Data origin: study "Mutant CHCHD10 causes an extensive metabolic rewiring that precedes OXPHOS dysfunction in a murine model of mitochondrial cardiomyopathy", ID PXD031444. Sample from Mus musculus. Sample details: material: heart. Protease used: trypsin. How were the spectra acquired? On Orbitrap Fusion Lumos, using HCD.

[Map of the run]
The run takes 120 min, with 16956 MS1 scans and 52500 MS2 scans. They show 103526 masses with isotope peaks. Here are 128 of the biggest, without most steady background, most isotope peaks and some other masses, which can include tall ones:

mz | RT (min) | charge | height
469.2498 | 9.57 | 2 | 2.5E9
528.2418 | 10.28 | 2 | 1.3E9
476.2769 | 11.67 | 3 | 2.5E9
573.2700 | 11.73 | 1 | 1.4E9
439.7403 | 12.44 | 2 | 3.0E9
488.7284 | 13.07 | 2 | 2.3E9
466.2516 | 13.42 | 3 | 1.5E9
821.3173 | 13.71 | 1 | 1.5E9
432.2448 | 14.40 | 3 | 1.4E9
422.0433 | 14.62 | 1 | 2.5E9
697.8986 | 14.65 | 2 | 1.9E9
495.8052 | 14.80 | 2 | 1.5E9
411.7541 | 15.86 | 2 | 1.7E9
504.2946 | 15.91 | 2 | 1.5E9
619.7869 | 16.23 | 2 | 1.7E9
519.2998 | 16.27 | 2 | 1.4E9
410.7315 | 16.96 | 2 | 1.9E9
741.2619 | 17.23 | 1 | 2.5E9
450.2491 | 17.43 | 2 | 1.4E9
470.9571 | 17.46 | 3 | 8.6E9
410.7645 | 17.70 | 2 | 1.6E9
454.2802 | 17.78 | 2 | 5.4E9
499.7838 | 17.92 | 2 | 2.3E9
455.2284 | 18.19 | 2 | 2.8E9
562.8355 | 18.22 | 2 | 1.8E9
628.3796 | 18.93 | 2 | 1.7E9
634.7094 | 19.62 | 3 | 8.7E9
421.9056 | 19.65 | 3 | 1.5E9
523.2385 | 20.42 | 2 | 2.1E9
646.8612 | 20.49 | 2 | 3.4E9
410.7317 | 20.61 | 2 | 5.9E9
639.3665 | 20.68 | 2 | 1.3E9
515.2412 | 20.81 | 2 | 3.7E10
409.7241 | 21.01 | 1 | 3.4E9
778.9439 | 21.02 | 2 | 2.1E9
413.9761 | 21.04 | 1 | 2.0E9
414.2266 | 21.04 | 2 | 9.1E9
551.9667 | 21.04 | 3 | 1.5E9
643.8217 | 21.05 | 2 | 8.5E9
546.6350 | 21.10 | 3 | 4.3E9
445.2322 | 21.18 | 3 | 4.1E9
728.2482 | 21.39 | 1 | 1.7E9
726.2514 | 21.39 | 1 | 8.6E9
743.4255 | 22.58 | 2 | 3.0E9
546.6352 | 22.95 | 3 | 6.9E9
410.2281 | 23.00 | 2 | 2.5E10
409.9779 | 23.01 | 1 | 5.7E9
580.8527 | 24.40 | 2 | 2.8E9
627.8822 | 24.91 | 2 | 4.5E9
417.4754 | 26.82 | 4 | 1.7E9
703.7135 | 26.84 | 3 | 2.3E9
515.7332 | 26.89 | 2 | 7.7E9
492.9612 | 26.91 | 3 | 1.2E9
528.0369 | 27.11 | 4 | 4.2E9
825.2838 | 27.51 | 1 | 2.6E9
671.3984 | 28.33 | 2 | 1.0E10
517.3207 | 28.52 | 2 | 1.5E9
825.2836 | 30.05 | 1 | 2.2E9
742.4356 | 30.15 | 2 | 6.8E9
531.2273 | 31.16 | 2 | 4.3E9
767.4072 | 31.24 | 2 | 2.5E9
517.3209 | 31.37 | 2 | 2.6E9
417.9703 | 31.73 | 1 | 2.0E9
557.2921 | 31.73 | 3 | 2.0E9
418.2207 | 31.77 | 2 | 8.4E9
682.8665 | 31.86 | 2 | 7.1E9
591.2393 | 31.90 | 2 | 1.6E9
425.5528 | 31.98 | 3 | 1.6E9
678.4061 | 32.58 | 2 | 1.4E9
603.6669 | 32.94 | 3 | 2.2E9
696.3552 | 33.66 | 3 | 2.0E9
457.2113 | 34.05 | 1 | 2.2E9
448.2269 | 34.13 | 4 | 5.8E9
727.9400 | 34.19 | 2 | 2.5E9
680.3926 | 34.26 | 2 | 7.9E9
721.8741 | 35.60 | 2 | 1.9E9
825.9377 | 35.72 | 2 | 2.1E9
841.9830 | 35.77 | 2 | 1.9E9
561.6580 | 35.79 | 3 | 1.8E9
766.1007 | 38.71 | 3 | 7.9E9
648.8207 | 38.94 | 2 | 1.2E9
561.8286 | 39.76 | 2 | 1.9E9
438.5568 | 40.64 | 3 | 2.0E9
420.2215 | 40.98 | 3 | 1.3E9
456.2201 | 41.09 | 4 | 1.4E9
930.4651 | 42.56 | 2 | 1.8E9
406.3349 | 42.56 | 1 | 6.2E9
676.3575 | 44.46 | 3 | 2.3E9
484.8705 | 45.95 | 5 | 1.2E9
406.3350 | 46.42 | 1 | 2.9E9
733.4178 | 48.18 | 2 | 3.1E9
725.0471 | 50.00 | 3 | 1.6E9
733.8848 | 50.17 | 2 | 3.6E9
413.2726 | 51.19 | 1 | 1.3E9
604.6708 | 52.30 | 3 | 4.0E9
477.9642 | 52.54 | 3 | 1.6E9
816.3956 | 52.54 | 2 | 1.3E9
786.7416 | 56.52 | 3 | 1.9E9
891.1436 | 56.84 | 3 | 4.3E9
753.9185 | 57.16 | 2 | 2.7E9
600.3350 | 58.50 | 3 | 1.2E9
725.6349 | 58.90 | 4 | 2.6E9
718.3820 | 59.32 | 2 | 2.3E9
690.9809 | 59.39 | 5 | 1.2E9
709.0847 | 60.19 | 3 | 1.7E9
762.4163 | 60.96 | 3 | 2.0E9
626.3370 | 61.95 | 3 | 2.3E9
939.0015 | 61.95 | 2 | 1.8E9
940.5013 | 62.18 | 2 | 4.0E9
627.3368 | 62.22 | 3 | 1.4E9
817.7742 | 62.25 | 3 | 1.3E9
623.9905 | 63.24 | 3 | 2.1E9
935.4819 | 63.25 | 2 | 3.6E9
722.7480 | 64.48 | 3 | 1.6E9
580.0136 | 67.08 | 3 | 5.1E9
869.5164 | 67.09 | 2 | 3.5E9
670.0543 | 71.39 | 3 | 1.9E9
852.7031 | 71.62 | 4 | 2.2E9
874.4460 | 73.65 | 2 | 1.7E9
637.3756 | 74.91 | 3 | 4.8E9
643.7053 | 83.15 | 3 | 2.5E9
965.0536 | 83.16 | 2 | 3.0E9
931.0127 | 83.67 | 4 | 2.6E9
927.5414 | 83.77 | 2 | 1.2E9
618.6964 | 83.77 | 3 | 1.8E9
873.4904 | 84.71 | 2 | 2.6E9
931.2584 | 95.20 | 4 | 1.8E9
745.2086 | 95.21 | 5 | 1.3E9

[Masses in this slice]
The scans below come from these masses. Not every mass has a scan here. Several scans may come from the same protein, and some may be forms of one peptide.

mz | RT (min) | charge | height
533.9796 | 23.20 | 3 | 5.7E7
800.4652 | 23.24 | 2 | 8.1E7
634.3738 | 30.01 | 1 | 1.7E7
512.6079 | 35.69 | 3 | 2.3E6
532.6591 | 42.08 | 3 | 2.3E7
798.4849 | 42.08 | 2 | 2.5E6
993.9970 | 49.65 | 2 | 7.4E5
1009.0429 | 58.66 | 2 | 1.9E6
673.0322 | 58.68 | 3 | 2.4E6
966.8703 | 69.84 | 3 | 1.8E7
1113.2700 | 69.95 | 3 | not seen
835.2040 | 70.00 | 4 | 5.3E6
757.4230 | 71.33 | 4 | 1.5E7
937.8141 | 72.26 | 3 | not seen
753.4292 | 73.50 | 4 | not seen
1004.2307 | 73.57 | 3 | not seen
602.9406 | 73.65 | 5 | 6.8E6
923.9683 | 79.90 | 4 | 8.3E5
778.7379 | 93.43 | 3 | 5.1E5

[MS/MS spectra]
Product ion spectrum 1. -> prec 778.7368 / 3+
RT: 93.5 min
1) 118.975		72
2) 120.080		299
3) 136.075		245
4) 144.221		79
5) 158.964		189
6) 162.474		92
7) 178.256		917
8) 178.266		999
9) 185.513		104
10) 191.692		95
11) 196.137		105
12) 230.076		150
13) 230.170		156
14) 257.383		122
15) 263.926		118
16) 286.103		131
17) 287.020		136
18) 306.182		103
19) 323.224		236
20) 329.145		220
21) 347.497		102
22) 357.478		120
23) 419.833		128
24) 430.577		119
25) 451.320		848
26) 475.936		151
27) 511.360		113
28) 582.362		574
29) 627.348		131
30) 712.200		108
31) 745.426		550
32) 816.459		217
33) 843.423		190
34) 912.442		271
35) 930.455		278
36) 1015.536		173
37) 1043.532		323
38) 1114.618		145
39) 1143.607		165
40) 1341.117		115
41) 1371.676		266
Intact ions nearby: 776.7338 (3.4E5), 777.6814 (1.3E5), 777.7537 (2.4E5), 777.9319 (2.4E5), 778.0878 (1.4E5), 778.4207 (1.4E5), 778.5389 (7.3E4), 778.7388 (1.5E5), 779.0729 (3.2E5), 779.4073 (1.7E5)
Ranked matches:
1. RLEDLSESIVNDFAYMK(tmtpro) [confident]
From: Transmembrane emp24 domain-containing protein 10 (Tmed10, Q9D1D4)
Matched peaks:
120.080 immonium F
136.075 immonium Y
230.076 int ND
329.145 int VND
451.320 y1
582.362 y2
627.348 b5
745.426 y3
816.459 y4
843.423 b7
912.442 b8-H2O
930.455 b8
1043.532 b9
1371.676 b12

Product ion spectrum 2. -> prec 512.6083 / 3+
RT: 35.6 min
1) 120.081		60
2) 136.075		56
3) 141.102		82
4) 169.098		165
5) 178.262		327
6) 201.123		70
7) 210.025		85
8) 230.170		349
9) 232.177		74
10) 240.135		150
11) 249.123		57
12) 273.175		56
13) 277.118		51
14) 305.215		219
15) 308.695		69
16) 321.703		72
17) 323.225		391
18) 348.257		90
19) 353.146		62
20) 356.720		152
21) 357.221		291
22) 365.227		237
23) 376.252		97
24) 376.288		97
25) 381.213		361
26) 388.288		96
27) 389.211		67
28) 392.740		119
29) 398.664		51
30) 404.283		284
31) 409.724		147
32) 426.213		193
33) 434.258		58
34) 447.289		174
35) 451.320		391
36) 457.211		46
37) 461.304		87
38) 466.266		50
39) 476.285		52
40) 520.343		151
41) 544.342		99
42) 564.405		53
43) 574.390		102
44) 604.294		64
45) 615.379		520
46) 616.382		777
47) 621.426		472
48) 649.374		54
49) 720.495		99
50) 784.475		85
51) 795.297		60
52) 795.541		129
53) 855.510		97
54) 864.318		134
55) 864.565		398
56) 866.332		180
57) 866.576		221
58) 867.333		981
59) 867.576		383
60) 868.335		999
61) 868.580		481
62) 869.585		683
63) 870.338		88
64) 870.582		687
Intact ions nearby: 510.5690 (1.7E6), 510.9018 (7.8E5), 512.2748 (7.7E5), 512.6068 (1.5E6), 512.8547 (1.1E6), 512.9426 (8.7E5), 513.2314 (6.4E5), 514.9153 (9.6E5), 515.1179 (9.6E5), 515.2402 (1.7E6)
Ranked matches: no confident match

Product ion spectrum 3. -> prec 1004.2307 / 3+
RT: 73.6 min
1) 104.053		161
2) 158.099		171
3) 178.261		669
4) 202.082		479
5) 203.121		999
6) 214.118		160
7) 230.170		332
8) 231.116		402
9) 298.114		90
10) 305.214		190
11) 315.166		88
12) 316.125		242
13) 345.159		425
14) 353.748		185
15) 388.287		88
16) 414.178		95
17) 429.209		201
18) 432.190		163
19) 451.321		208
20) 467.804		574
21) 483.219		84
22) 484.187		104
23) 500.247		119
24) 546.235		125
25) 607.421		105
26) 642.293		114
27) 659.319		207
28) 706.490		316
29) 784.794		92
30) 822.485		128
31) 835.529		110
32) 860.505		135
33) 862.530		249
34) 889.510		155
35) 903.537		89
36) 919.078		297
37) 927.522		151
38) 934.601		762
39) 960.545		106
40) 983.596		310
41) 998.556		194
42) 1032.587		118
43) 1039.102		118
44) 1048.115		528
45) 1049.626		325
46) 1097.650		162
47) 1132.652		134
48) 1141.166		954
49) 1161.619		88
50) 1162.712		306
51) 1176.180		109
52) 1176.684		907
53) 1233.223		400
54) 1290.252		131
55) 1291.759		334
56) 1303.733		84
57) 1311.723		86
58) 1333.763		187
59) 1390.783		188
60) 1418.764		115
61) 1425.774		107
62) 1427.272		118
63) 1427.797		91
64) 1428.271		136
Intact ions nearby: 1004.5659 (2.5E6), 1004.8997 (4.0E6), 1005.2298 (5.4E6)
Ranked matches:
1. MVNSNLASVEELK(tmtpro)EIDVEVRK(tmtpro) [confident]
From: Pyruvate dehydrogenase E1 component subunit alpha, somatic form, mitochondrial (Pdha1, P35486)
Matched peaks:
104.053 immonium M
202.082 int NS
203.121 a2
214.118 int VN
231.116 b2
298.114 int NSN-H2O
305.214 tag ion
315.166 int SNL
316.125 int NSN
345.159 b3
353.748 y3 2+
414.178 b4-H2O
429.209 int NSNL
432.190 b4
451.321 y1
467.804 y5 2+
546.235 b5
607.421 y2
642.293 b6-NH3
659.319 b6
706.490 y3
835.529 y4
862.530 y9 2+
889.510 y18 3+
919.078 y10 2+
927.522 y19 3+
934.601 y5
960.545 y20 3+
983.596 y11 2+
998.556 precursor-NH3 3+
1039.102 y12-H2O 2+
1048.115 y12 2+
1049.626 y6
1097.650 y13 2+
1132.652 y14-NH3 2+
1141.166 y14 2+
1162.712 y7
1176.684 y15 2+
1233.223 y16 2+
1290.252 y17 2+
1291.759 y8
1333.763 y18 2+
1390.783 y19 2+

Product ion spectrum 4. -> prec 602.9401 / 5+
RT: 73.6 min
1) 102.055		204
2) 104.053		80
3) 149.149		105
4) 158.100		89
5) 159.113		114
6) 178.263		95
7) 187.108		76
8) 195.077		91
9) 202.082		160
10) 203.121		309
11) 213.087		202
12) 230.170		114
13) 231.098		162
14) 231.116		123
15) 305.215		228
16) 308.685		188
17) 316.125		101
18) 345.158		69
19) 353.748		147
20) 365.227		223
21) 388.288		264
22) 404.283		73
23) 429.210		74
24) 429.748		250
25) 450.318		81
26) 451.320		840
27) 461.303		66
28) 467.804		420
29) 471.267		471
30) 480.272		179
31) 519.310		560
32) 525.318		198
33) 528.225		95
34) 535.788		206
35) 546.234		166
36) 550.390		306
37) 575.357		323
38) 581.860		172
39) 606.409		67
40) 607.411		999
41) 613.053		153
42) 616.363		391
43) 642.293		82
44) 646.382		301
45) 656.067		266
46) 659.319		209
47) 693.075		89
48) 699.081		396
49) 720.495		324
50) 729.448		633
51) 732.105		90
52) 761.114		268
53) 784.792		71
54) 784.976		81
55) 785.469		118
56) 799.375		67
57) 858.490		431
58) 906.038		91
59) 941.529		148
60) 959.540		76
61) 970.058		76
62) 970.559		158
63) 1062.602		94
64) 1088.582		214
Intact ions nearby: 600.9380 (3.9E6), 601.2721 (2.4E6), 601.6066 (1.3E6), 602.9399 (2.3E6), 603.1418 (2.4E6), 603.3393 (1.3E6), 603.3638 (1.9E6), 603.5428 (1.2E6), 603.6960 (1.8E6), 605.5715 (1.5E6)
The same neutral mass as scan 3, at another charge and at about the same time. Shared peaks include that scan's b2, b3, b5, b6, y1, y3 2+ and y5 2+.
Ranked matches:
1. MVNSNLASVEELK(tmtpro)EIDVEVRK(tmtpro) [confident]
From: Pyruvate dehydrogenase E1 component subunit alpha, somatic form, mitochondrial (Pdha1, P35486)
Matched peaks:
102.055 immonium E
104.053 immonium M
159.113 int SV-CO
187.108 int SV
202.082 int NS
203.121 a2
231.116 b2
305.215 tag ion
316.125 int NSN
345.158 b3
353.748 y3 2+
429.210 int NSNL
451.320 y1
467.804 y5 2+
525.318 y6 2+
528.225 b5-H2O
546.234 b5
575.357 y9 3+
581.860 y7 2+
613.053 y10 3+
642.293 b6-NH3
646.382 y8 2+
656.067 y11 3+
659.319 b6
699.081 y12 3+
732.105 y13 3+
761.114 y14 3+
784.792 y15 3+
799.375 b8-H2O
1088.582 b17 2+

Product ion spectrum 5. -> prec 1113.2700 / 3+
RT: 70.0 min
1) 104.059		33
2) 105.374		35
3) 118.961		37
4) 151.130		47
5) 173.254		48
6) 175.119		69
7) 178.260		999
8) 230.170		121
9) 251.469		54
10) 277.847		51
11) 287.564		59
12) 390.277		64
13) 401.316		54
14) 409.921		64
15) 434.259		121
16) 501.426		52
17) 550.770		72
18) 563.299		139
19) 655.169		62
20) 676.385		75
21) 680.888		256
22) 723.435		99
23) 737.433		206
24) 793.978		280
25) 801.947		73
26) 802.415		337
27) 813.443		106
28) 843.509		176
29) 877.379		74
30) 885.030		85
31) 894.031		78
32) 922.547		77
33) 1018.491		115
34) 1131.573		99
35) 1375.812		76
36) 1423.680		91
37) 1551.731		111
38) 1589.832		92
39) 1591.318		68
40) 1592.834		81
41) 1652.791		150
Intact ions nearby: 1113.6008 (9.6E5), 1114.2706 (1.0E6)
Ranked matches:
1. (tmtpro)-EEIHK(tmtpro)DLLVTGAYEITDQSGGAGGLR [confident]
From: Transmembrane emp24 domain-containing protein 10 (Tmed10, Q9D1D4)
Matched peaks:
175.119 y1
434.259 b1
563.299 b2
676.385 b3
680.888 b6 2+
737.433 b7 2+
793.978 b8 2+
802.415 y9
813.443 b4
843.509 b9 2+
885.030 b10-H2O 2+
894.031 b10 2+
922.547 b11 2+
1018.491 y11
1131.573 y12
1423.680 y14
1551.731 y16
1652.791 y17

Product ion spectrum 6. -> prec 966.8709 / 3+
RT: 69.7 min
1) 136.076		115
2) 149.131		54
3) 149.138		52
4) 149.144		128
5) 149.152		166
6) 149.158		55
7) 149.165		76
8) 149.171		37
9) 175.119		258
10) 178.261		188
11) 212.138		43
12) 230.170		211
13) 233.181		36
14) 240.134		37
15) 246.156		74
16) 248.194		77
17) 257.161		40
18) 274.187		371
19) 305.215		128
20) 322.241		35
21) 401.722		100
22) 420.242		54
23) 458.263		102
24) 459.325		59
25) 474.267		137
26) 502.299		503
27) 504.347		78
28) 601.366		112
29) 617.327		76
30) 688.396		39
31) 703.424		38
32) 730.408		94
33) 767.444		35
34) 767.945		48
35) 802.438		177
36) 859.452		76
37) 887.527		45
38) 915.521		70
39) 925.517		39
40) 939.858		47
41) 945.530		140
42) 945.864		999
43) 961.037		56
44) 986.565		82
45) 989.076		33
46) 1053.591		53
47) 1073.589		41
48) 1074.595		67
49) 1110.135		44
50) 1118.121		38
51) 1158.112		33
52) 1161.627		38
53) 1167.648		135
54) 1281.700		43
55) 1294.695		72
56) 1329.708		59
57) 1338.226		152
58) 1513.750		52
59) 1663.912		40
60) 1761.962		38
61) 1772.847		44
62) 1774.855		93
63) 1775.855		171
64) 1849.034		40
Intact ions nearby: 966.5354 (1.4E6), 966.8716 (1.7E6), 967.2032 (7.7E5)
Ranked matches:
1. (tmtpro)-M(ox)VNSNLASVEELK(tmtpro)EIDVEVR [fairly confident]
From: Pyruvate dehydrogenase E1 component subunit alpha, somatic form, mitochondrial (Pdha1, P35486)
Matched peaks:
175.119 y1
257.161 y2-NH3
274.187 y2
305.215 tag ion
502.299 y4
601.366 b3-CH4SO
617.327 y5
688.396 b4-CH4SO
730.408 y6
767.444 y10 2+
767.945 y10 2+ isotope
802.438 b5-CH4SO
859.452 y7
915.521 b6-CH4SO
945.530 precursor-CH4SO 3+
986.565 b7-CH4SO
1073.589 b8-CH4SO
1849.034 y13

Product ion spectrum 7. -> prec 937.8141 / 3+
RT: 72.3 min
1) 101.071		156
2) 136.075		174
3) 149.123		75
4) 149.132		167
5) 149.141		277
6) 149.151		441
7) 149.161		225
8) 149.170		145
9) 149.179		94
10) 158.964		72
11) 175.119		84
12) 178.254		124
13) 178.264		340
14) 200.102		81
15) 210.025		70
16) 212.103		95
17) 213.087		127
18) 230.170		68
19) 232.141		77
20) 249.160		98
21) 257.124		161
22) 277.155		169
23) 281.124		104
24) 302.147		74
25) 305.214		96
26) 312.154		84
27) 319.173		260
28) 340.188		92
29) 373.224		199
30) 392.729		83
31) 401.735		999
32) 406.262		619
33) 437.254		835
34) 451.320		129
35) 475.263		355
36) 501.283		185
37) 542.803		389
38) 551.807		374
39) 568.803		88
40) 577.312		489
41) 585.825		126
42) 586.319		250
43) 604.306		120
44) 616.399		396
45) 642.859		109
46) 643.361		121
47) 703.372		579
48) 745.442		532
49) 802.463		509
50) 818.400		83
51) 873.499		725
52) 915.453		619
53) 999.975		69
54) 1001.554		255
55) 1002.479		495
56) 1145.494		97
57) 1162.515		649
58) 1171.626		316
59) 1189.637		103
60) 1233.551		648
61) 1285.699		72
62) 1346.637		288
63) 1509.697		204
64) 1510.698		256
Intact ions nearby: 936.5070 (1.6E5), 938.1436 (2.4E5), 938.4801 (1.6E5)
Ranked matches:
1. (tmtpro)-TPLEGAQTSIYLAC(cam)SPDVEGVSGR [confident]
From: Retinol dehydrogenase 14 (Rdh14, Q9ERI6)
Matched peaks:
101.071 immonium Q
136.075 immonium Y
175.119 y1
200.102 int AQ
213.087 int PD
232.141 y2
249.160 int IY-CO
257.124 int GAQ
277.155 int IY
302.147 y3-NH3
305.214 tag ion
312.154 int PDV
319.173 y3
340.188 int PLE
406.262 b1
475.263 y5
604.306 y6
616.399 b3
703.372 y7
745.442 b4
802.463 b5
818.400 y8
873.499 b6
915.453 y9
1001.554 b7
1002.479 y10
1145.494 y11-NH3
1162.515 y11
1171.626 b9-H2O
1189.637 b9
1233.551 y12
1285.699 b10-NH3
1346.637 y13
1509.697 y14
1510.698 y14 isotope

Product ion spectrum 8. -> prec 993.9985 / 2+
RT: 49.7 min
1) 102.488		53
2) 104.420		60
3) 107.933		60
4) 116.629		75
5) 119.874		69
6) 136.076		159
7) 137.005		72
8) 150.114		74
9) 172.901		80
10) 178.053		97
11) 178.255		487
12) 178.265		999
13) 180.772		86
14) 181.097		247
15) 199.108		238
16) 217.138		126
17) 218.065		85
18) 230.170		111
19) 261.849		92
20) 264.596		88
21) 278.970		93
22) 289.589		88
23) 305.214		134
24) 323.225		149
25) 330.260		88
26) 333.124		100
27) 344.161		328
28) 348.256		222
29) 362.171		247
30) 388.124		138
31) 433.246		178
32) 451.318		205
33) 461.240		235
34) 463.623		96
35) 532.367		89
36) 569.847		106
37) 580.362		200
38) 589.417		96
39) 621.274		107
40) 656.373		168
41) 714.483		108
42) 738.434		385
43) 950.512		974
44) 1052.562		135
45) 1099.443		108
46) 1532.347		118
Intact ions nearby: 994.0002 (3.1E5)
Ranked matches: not identified

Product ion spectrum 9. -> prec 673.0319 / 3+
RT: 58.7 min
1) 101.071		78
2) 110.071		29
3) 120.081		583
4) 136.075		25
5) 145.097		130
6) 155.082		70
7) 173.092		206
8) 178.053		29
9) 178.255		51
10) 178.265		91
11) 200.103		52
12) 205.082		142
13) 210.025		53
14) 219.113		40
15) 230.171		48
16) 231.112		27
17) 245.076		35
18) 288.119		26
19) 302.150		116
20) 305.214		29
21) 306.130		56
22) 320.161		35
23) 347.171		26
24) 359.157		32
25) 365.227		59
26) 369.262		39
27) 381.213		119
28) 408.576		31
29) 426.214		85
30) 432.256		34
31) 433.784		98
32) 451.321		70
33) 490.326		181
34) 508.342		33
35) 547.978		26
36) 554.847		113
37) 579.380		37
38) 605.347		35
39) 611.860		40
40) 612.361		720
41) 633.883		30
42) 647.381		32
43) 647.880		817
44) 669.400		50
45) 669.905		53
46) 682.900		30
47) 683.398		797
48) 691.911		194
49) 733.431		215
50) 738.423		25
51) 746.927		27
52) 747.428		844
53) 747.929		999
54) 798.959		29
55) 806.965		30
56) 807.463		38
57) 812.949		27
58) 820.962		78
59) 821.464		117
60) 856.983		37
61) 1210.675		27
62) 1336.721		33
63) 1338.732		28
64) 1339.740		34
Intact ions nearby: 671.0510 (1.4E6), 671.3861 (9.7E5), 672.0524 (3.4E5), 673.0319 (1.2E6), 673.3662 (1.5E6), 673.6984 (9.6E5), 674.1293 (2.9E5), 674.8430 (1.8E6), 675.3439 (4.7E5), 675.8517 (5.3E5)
Ranked matches:
1. (tmtpro)-K(tmtpro)EIEDAAQFATAD [confident]
From: Pyruvate dehydrogenase E1 component subunit alpha, somatic form, mitochondrial (Pdha1, P35486)
Matched peaks:
101.071 immonium Q
120.081 immonium F
145.097 int AT-CO
155.082 int AT-H2O
173.092 int AT
200.103 int AQ
205.082 y2
219.113 int FA
245.076 int ED
288.119 y3-H2O
302.150 int FAT-H2O
305.214 tag ion
306.130 y3
320.161 int FAT
347.171 int AQF
359.157 y4-H2O
369.262 b1 2+
433.784 b2 2+
490.326 b3 2+
554.847 b4 2+
612.361 b5 2+
647.880 b6 2+
683.398 b7 2+
738.423 b8-H2O 2+
747.428 b8 2+
747.929 b8 2+ isotope
820.962 b9 2+
821.464 b9 2+ isotope

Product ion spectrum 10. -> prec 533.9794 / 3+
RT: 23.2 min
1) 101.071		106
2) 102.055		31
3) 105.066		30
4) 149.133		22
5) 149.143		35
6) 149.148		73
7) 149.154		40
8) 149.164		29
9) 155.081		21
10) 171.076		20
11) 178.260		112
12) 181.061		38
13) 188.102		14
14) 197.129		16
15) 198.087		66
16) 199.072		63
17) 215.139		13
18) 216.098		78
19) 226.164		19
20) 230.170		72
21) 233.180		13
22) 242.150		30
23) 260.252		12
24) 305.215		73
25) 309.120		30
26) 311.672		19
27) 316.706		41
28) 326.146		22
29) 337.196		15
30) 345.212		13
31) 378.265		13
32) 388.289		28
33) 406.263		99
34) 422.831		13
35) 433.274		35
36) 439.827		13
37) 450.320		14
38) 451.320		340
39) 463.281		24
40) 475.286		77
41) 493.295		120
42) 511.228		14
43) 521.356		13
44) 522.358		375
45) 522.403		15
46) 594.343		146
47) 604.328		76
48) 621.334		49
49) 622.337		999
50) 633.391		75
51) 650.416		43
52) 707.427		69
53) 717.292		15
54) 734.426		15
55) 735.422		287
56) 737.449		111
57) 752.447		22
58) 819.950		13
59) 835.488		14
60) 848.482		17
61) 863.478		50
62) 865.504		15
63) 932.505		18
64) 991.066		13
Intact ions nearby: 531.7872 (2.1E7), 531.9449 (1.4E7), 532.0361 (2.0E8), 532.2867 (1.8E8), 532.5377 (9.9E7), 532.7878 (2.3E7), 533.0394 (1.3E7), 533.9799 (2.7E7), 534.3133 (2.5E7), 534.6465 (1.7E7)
Ranked matches:
1. (tmtpro)-TSEIQSQAK(tmtpro) [confident]
From: Apolipoprotein A-II (Apoa2, P09813)
Matched peaks:
101.071 immonium Q
102.055 immonium E
188.102 int QS-CO
198.087 int QS-H2O
216.098 int QS
226.164 y1 2+
242.150 int IQ
305.215 tag ion
378.265 a1
406.263 b1
451.320 y1
475.286 b2-H2O
493.295 b2
522.358 y2
594.343 a3
604.328 b3-H2O
622.337 b3
633.391 y3-NH3
650.416 y3
707.427 a4
735.422 b4
737.449 y4
835.488 a5
848.482 y5-NH3
863.478 b5
865.504 y5
932.505 b6-H2O

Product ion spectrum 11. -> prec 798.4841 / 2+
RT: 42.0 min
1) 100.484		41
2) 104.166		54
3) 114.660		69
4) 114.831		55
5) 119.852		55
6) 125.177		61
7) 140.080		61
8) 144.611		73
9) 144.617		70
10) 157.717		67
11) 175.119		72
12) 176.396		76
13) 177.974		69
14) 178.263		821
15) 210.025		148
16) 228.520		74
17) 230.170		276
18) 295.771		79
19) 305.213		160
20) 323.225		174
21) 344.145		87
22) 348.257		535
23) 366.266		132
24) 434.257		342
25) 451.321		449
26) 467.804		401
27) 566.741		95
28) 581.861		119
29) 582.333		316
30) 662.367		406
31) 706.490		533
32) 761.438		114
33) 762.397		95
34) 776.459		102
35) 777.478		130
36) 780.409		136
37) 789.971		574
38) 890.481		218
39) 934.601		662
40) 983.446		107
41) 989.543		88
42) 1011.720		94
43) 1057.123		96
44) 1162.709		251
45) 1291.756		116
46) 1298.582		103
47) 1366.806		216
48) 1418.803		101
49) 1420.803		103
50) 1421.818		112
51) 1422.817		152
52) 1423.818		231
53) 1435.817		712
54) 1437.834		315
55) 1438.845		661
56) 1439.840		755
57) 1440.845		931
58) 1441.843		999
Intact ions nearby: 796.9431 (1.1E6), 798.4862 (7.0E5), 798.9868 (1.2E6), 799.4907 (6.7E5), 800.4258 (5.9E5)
Relative to scan 4, the neutral mass is about 1414.71 Da lighter. The peaks in common include scan 4's y1, y5 2+ and y7 2+.
Ranked matches:
1. (tmtpro)-EIDVEVRK(tmtpro) [fairly confident]
From: Pyruvate dehydrogenase E1 component subunit alpha, somatic form, mitochondrial (Pdha1, P35486)
Matched peaks:
305.213 tag ion
344.145 int DVE
434.257 b1
451.321 y1
467.804 y5 2+
581.861 y7 2+
662.367 b3
706.490 y3
761.438 b4
789.971 precursor-NH3 2+
890.481 b5
934.601 y5
989.543 b6
1162.709 y7

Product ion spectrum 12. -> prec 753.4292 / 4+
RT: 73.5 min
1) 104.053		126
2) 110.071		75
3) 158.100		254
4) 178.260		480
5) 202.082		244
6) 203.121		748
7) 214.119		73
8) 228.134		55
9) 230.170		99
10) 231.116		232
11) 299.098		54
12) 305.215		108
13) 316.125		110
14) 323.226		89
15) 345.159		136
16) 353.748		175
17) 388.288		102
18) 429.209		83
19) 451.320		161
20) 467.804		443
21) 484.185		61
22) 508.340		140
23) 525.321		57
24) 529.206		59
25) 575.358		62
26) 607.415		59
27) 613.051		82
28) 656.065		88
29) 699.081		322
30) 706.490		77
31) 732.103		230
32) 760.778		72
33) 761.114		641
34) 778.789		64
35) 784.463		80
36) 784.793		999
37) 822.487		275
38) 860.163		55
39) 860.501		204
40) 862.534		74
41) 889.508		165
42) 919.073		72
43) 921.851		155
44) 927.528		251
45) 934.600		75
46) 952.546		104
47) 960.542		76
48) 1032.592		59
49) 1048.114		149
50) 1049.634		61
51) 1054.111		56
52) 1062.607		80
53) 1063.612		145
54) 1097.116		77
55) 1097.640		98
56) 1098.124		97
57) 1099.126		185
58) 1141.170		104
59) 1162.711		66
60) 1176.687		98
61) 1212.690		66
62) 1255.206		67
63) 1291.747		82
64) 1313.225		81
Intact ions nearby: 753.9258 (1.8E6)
Same neutral mass as scan 3, at another charge and at about the same time. The peaks in common include that scan's y9 2+, y10 2+, y12 2+, y14 2+, y15 2+, y18 3+, y19 3+ and y20 3+.
Ranked matches:
1. MVNSNLASVEELK(tmtpro)EIDVEVRK(tmtpro) [fairly confident]
From: Pyruvate dehydrogenase E1 component subunit alpha, somatic form, mitochondrial (Pdha1, P35486)
Matched peaks:
104.053 immonium M
202.082 int NS
203.121 a2
214.119 int VN
228.134 int NL
231.116 b2
305.215 tag ion
316.125 int NSN
345.159 b3
353.748 y3 2+
429.209 int NSNL
451.320 y1
467.804 y5 2+
525.321 y6 2+
529.206 b5-NH3
575.358 y9 3+
607.415 y2
613.051 y10 3+
656.065 y11 3+
699.081 y12 3+
706.490 y3
732.103 y13 3+
761.114 y14 3+
784.793 y15 3+
822.487 y16 3+
860.501 y17 3+
862.534 y9 2+
889.508 y18 3+
919.073 y10 2+
927.528 y19 3+
934.600 y5
960.542 y20 3+
1032.592 y6-NH3
1048.114 y12 2+
1049.634 y6
1141.170 y14 2+
1162.711 y7
1176.687 y15 2+
1291.747 y8

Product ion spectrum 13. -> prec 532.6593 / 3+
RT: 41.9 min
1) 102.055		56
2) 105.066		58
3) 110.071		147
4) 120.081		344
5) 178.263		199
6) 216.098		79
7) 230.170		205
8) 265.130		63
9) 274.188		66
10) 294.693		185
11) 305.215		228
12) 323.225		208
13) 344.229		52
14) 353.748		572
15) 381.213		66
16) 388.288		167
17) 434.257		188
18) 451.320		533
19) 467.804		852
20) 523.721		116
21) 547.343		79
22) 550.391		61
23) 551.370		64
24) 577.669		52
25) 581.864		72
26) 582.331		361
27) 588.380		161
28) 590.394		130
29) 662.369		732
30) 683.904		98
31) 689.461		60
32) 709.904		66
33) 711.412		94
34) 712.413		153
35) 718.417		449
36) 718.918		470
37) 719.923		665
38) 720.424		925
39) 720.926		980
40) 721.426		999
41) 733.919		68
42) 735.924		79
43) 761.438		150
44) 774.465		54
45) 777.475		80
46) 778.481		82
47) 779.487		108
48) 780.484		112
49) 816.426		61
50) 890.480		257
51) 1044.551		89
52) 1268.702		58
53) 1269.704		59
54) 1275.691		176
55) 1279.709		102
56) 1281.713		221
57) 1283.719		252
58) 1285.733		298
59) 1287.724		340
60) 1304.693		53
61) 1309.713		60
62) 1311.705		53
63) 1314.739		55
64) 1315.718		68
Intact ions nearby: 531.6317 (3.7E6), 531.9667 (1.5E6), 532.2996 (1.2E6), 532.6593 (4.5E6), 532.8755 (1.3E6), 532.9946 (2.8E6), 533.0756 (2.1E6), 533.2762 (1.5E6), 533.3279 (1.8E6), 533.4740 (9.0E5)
Same neutral mass as scan 11, in a different charge state and at about the same time. Recurring here: scan 11's b1, b3, b4, b5, y1, y5 2+ and y7 2+.
Ranked matches:
1. (tmtpro)-EIDVEVRK(tmtpro) [confident]
From: Pyruvate dehydrogenase E1 component subunit alpha, somatic form, mitochondrial (Pdha1, P35486)
Matched peaks:
102.055 immonium E
305.215 tag ion
353.748 y3 2+
434.257 b1
451.320 y1
467.804 y5 2+
547.343 b2
581.864 y7 2+
590.394 y2-NH3
662.369 b3
689.461 y3-NH3
761.438 b4
890.480 b5

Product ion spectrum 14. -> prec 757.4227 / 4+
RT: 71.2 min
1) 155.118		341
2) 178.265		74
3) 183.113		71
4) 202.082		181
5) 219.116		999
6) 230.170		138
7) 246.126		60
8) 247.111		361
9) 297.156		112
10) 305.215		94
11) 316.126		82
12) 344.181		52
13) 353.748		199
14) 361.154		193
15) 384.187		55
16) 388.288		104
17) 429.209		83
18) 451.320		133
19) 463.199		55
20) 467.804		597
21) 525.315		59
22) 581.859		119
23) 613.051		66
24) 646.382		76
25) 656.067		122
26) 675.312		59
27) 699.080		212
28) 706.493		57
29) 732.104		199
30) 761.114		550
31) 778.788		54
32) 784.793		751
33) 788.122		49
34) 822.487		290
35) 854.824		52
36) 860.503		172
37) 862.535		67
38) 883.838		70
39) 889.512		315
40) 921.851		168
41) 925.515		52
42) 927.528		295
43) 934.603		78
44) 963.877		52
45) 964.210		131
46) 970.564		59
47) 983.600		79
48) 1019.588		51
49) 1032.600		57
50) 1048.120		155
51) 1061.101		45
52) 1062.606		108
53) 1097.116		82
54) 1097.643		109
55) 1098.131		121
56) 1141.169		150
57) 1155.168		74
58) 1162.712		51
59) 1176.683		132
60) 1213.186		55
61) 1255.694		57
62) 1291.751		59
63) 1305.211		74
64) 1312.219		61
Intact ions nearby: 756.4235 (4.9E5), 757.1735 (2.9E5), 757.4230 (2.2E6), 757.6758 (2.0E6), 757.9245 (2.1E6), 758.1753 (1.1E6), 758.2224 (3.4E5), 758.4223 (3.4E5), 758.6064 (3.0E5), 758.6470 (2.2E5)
Compared with scan 12, this peptide measures about 15.97 Da heavier. The peaks in common include that scan's y14 2+, y14 3+, y15 2+, y15 3+, y16 3+, y17 3+, y18 3+ and y19 3+.
Ranked matches:
1. M(ox)VNSNLASVEELK(tmtpro)EIDVEVRK(tmtpro) [confident]
From: Pyruvate dehydrogenase E1 component subunit alpha, somatic form, mitochondrial (Pdha1, P35486)
Matched peaks:
183.113 b2-CH4SO
202.082 int NS
219.116 a2
247.111 b2
297.156 b3-CH4SO
305.215 tag ion
316.126 int NSN
353.748 y3 2+
361.154 b3
384.187 b4-CH4SO
429.209 int NSNL
451.320 y1
467.804 y5 2+
525.315 y6 2+
581.859 y7 2+
613.051 y10 3+
646.382 y8 2+
656.067 y11 3+
675.312 b6
699.080 y12 3+
706.493 y3
732.104 y13 3+
761.114 y14 3+
784.793 y15 3+
822.487 y16 3+
860.503 y17 3+
862.535 y9 2+
889.512 y18 3+
927.528 y19 3+
934.603 y5
983.600 y11 2+
1032.600 y6-NH3
1048.120 y12 2+
1097.643 y13 2+
1141.169 y14 2+
1162.712 y7
1176.683 y15 2+
1291.751 y8

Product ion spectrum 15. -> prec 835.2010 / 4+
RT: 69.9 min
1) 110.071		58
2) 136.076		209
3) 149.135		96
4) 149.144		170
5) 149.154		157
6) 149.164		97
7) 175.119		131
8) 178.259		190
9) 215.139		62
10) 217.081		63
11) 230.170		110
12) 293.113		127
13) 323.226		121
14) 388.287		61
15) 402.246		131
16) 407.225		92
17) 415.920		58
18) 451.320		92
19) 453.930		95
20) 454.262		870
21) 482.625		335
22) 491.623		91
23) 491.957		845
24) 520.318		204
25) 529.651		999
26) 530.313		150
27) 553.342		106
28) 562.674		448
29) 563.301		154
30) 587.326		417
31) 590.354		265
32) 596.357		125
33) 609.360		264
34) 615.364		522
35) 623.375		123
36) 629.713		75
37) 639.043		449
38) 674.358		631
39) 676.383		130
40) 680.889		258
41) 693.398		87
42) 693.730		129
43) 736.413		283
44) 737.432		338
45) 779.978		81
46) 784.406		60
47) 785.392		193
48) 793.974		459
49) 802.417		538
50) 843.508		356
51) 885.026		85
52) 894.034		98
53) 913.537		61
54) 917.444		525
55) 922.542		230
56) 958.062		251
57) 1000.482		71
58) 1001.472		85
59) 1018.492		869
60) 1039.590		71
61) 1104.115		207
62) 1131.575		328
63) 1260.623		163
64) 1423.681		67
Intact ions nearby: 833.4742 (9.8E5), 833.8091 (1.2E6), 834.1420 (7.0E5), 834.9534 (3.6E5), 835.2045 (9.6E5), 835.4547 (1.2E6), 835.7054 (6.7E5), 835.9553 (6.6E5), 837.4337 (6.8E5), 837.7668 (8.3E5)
The same neutral mass as scan 5, at another charge and at about the same time. Recurring here: that scan's b9 2+, b10 2+, b11 2+, y1, y9, y11, y12 and y14.
Ranked matches:
1. (tmtpro)-EEIHK(tmtpro)DLLVTGAYEITDQSGGAGGLR [confident]
From: Transmembrane emp24 domain-containing protein 10 (Tmed10, Q9D1D4)
Matched peaks:
110.071 immonium H
136.076 immonium Y
175.119 y1
215.139 int IT
217.081 int TD
293.113 int YE
402.246 y4
407.225 b4 2+
415.920 b5 3+
454.262 b6 3+
491.957 b7 3+
529.651 b8 3+
562.674 b9 3+
563.301 b2
587.326 y7
596.357 b10 3+
615.364 b11 3+
623.375 b5 2+
639.043 b12 3+
674.358 y8
676.383 b3
680.889 b6 2+
693.398 b13 3+
693.730 b13 3+ isotope
736.413 b14 3+
737.432 b7 2+
784.406 y9-H2O
785.392 y9-NH3
793.974 b8 2+
802.417 y9
843.508 b9 2+
885.026 b10-H2O 2+
894.034 b10 2+
913.537 b11-H2O 2+
917.444 y10
922.542 b11 2+
958.062 b12 2+
1000.482 y11-H2O
1001.472 y11-NH3
1018.492 y11
1039.590 b13 2+
1104.115 b14 2+
1131.575 y12
1260.623 y13
1423.681 y14

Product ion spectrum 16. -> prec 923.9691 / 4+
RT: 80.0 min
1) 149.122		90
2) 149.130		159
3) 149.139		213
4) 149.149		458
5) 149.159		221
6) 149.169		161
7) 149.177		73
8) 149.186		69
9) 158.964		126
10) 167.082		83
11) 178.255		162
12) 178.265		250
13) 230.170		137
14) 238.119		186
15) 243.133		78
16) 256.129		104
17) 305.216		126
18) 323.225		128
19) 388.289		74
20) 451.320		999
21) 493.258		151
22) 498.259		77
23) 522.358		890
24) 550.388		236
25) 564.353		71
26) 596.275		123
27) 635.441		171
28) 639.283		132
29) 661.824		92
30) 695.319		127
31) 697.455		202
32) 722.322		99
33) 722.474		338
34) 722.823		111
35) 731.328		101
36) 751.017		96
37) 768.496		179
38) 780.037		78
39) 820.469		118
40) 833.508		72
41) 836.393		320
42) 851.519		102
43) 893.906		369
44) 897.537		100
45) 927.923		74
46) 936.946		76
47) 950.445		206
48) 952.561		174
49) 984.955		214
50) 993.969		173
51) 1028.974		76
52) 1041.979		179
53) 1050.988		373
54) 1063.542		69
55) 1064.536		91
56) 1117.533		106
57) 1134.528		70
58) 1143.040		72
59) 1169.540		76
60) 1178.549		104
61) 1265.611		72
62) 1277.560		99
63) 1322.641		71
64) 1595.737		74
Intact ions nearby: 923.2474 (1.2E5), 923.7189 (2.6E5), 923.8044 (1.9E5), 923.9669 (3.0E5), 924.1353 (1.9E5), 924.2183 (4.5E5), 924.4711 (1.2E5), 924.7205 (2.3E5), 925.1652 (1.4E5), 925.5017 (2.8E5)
Ranked matches:
1. (tmtpro)-THTTC(cam)PDC(cam)PSPIDLSNPSALEAATESLAK(tmtpro) picked at isotope +1 [confident]
From: Fetuin-B (Fetub, Q9QXC1)
Matched peaks:
238.119 int PSA-H2O
243.133 int LE
256.129 int PSA
305.216 tag ion
451.320 y1
498.259 int PSALE
522.358 y2
635.441 y3
639.283 b8 2+
722.322 b10-H2O 2+
722.474 y4
722.823 b10-H2O 2+ isotope
731.328 b10 2+
833.508 y5-H2O
836.393 b12 2+
851.519 y5
893.906 b13 2+
950.445 b14 2+
952.561 y6
984.955 b15-H2O 2+
993.969 b15 2+
1041.979 b16-H2O 2+
1050.988 b16 2+
1117.533 b7
1143.040 b18 2+
1169.540 b19-H2O 2+
1178.549 b19 2+
1277.560 b8

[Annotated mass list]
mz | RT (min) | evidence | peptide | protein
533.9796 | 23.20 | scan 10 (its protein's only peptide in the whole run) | (tmtpro)-TSEIQSQAK(tmtpro) | Apoa2 (rests on one peptide)
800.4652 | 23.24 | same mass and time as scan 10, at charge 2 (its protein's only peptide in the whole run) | (tmtpro)-TSEIQSQAK(tmtpro) | Apoa2 (rests on one peptide)
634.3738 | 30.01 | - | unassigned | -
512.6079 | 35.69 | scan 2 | unassigned | -
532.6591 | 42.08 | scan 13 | (tmtpro)-EIDVEVRK(tmtpro) | Pdha1
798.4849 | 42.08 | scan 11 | (tmtpro)-EIDVEVRK(tmtpro) | Pdha1
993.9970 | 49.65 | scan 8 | unassigned | -
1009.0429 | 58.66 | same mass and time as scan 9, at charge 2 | (tmtpro)-K(tmtpro)EIEDAAQFATAD | Pdha1
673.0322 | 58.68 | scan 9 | (tmtpro)-K(tmtpro)EIEDAAQFATAD | Pdha1
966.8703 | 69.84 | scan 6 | (tmtpro)-M(ox)VNSNLASVEELK(tmtpro)EIDVEVR | Pdha1
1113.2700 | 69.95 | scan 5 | (tmtpro)-EEIHK(tmtpro)DLLVTGAYEITDQSGGAGGLR | Tmed10
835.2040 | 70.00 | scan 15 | (tmtpro)-EEIHK(tmtpro)DLLVTGAYEITDQSGGAGGLR | Tmed10
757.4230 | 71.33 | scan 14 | M(ox)VNSNLASVEELK(tmtpro)EIDVEVRK(tmtpro) | Pdha1
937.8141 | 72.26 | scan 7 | (tmtpro)-TPLEGAQTSIYLAC(cam)SPDVEGVSGR | Rdh14
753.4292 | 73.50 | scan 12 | MVNSNLASVEELK(tmtpro)EIDVEVRK(tmtpro) | Pdha1
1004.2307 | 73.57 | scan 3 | MVNSNLASVEELK(tmtpro)EIDVEVRK(tmtpro) | Pdha1
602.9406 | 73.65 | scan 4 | MVNSNLASVEELK(tmtpro)EIDVEVRK(tmtpro) | Pdha1
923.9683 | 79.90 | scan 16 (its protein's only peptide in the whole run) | (tmtpro)-THTTC(cam)PDC(cam)PSPIDLSNPSALEAATESLAK(tmtpro) picked at isotope +1 | Fetub (rests on one peptide)
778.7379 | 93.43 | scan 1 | RLEDLSESIVNDFAYMK(tmtpro) | Tmed10

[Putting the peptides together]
- Scans 1, 5 and 15: 2 peptides of Transmembrane emp24 domain-containing protein 10 (Tmed10, Q9D1D4). These scans cover residues 46-71 and 153-169 of its 219 residues.
- Scans 3, 4, 6, 9, 11, 12, 13 and 14: 4 peptides of Pyruvate dehydrogenase E1 component subunit alpha, somatic form, mitochondrial (Pdha1, P35486). These scans cover residues 324-356 of its 390 residues.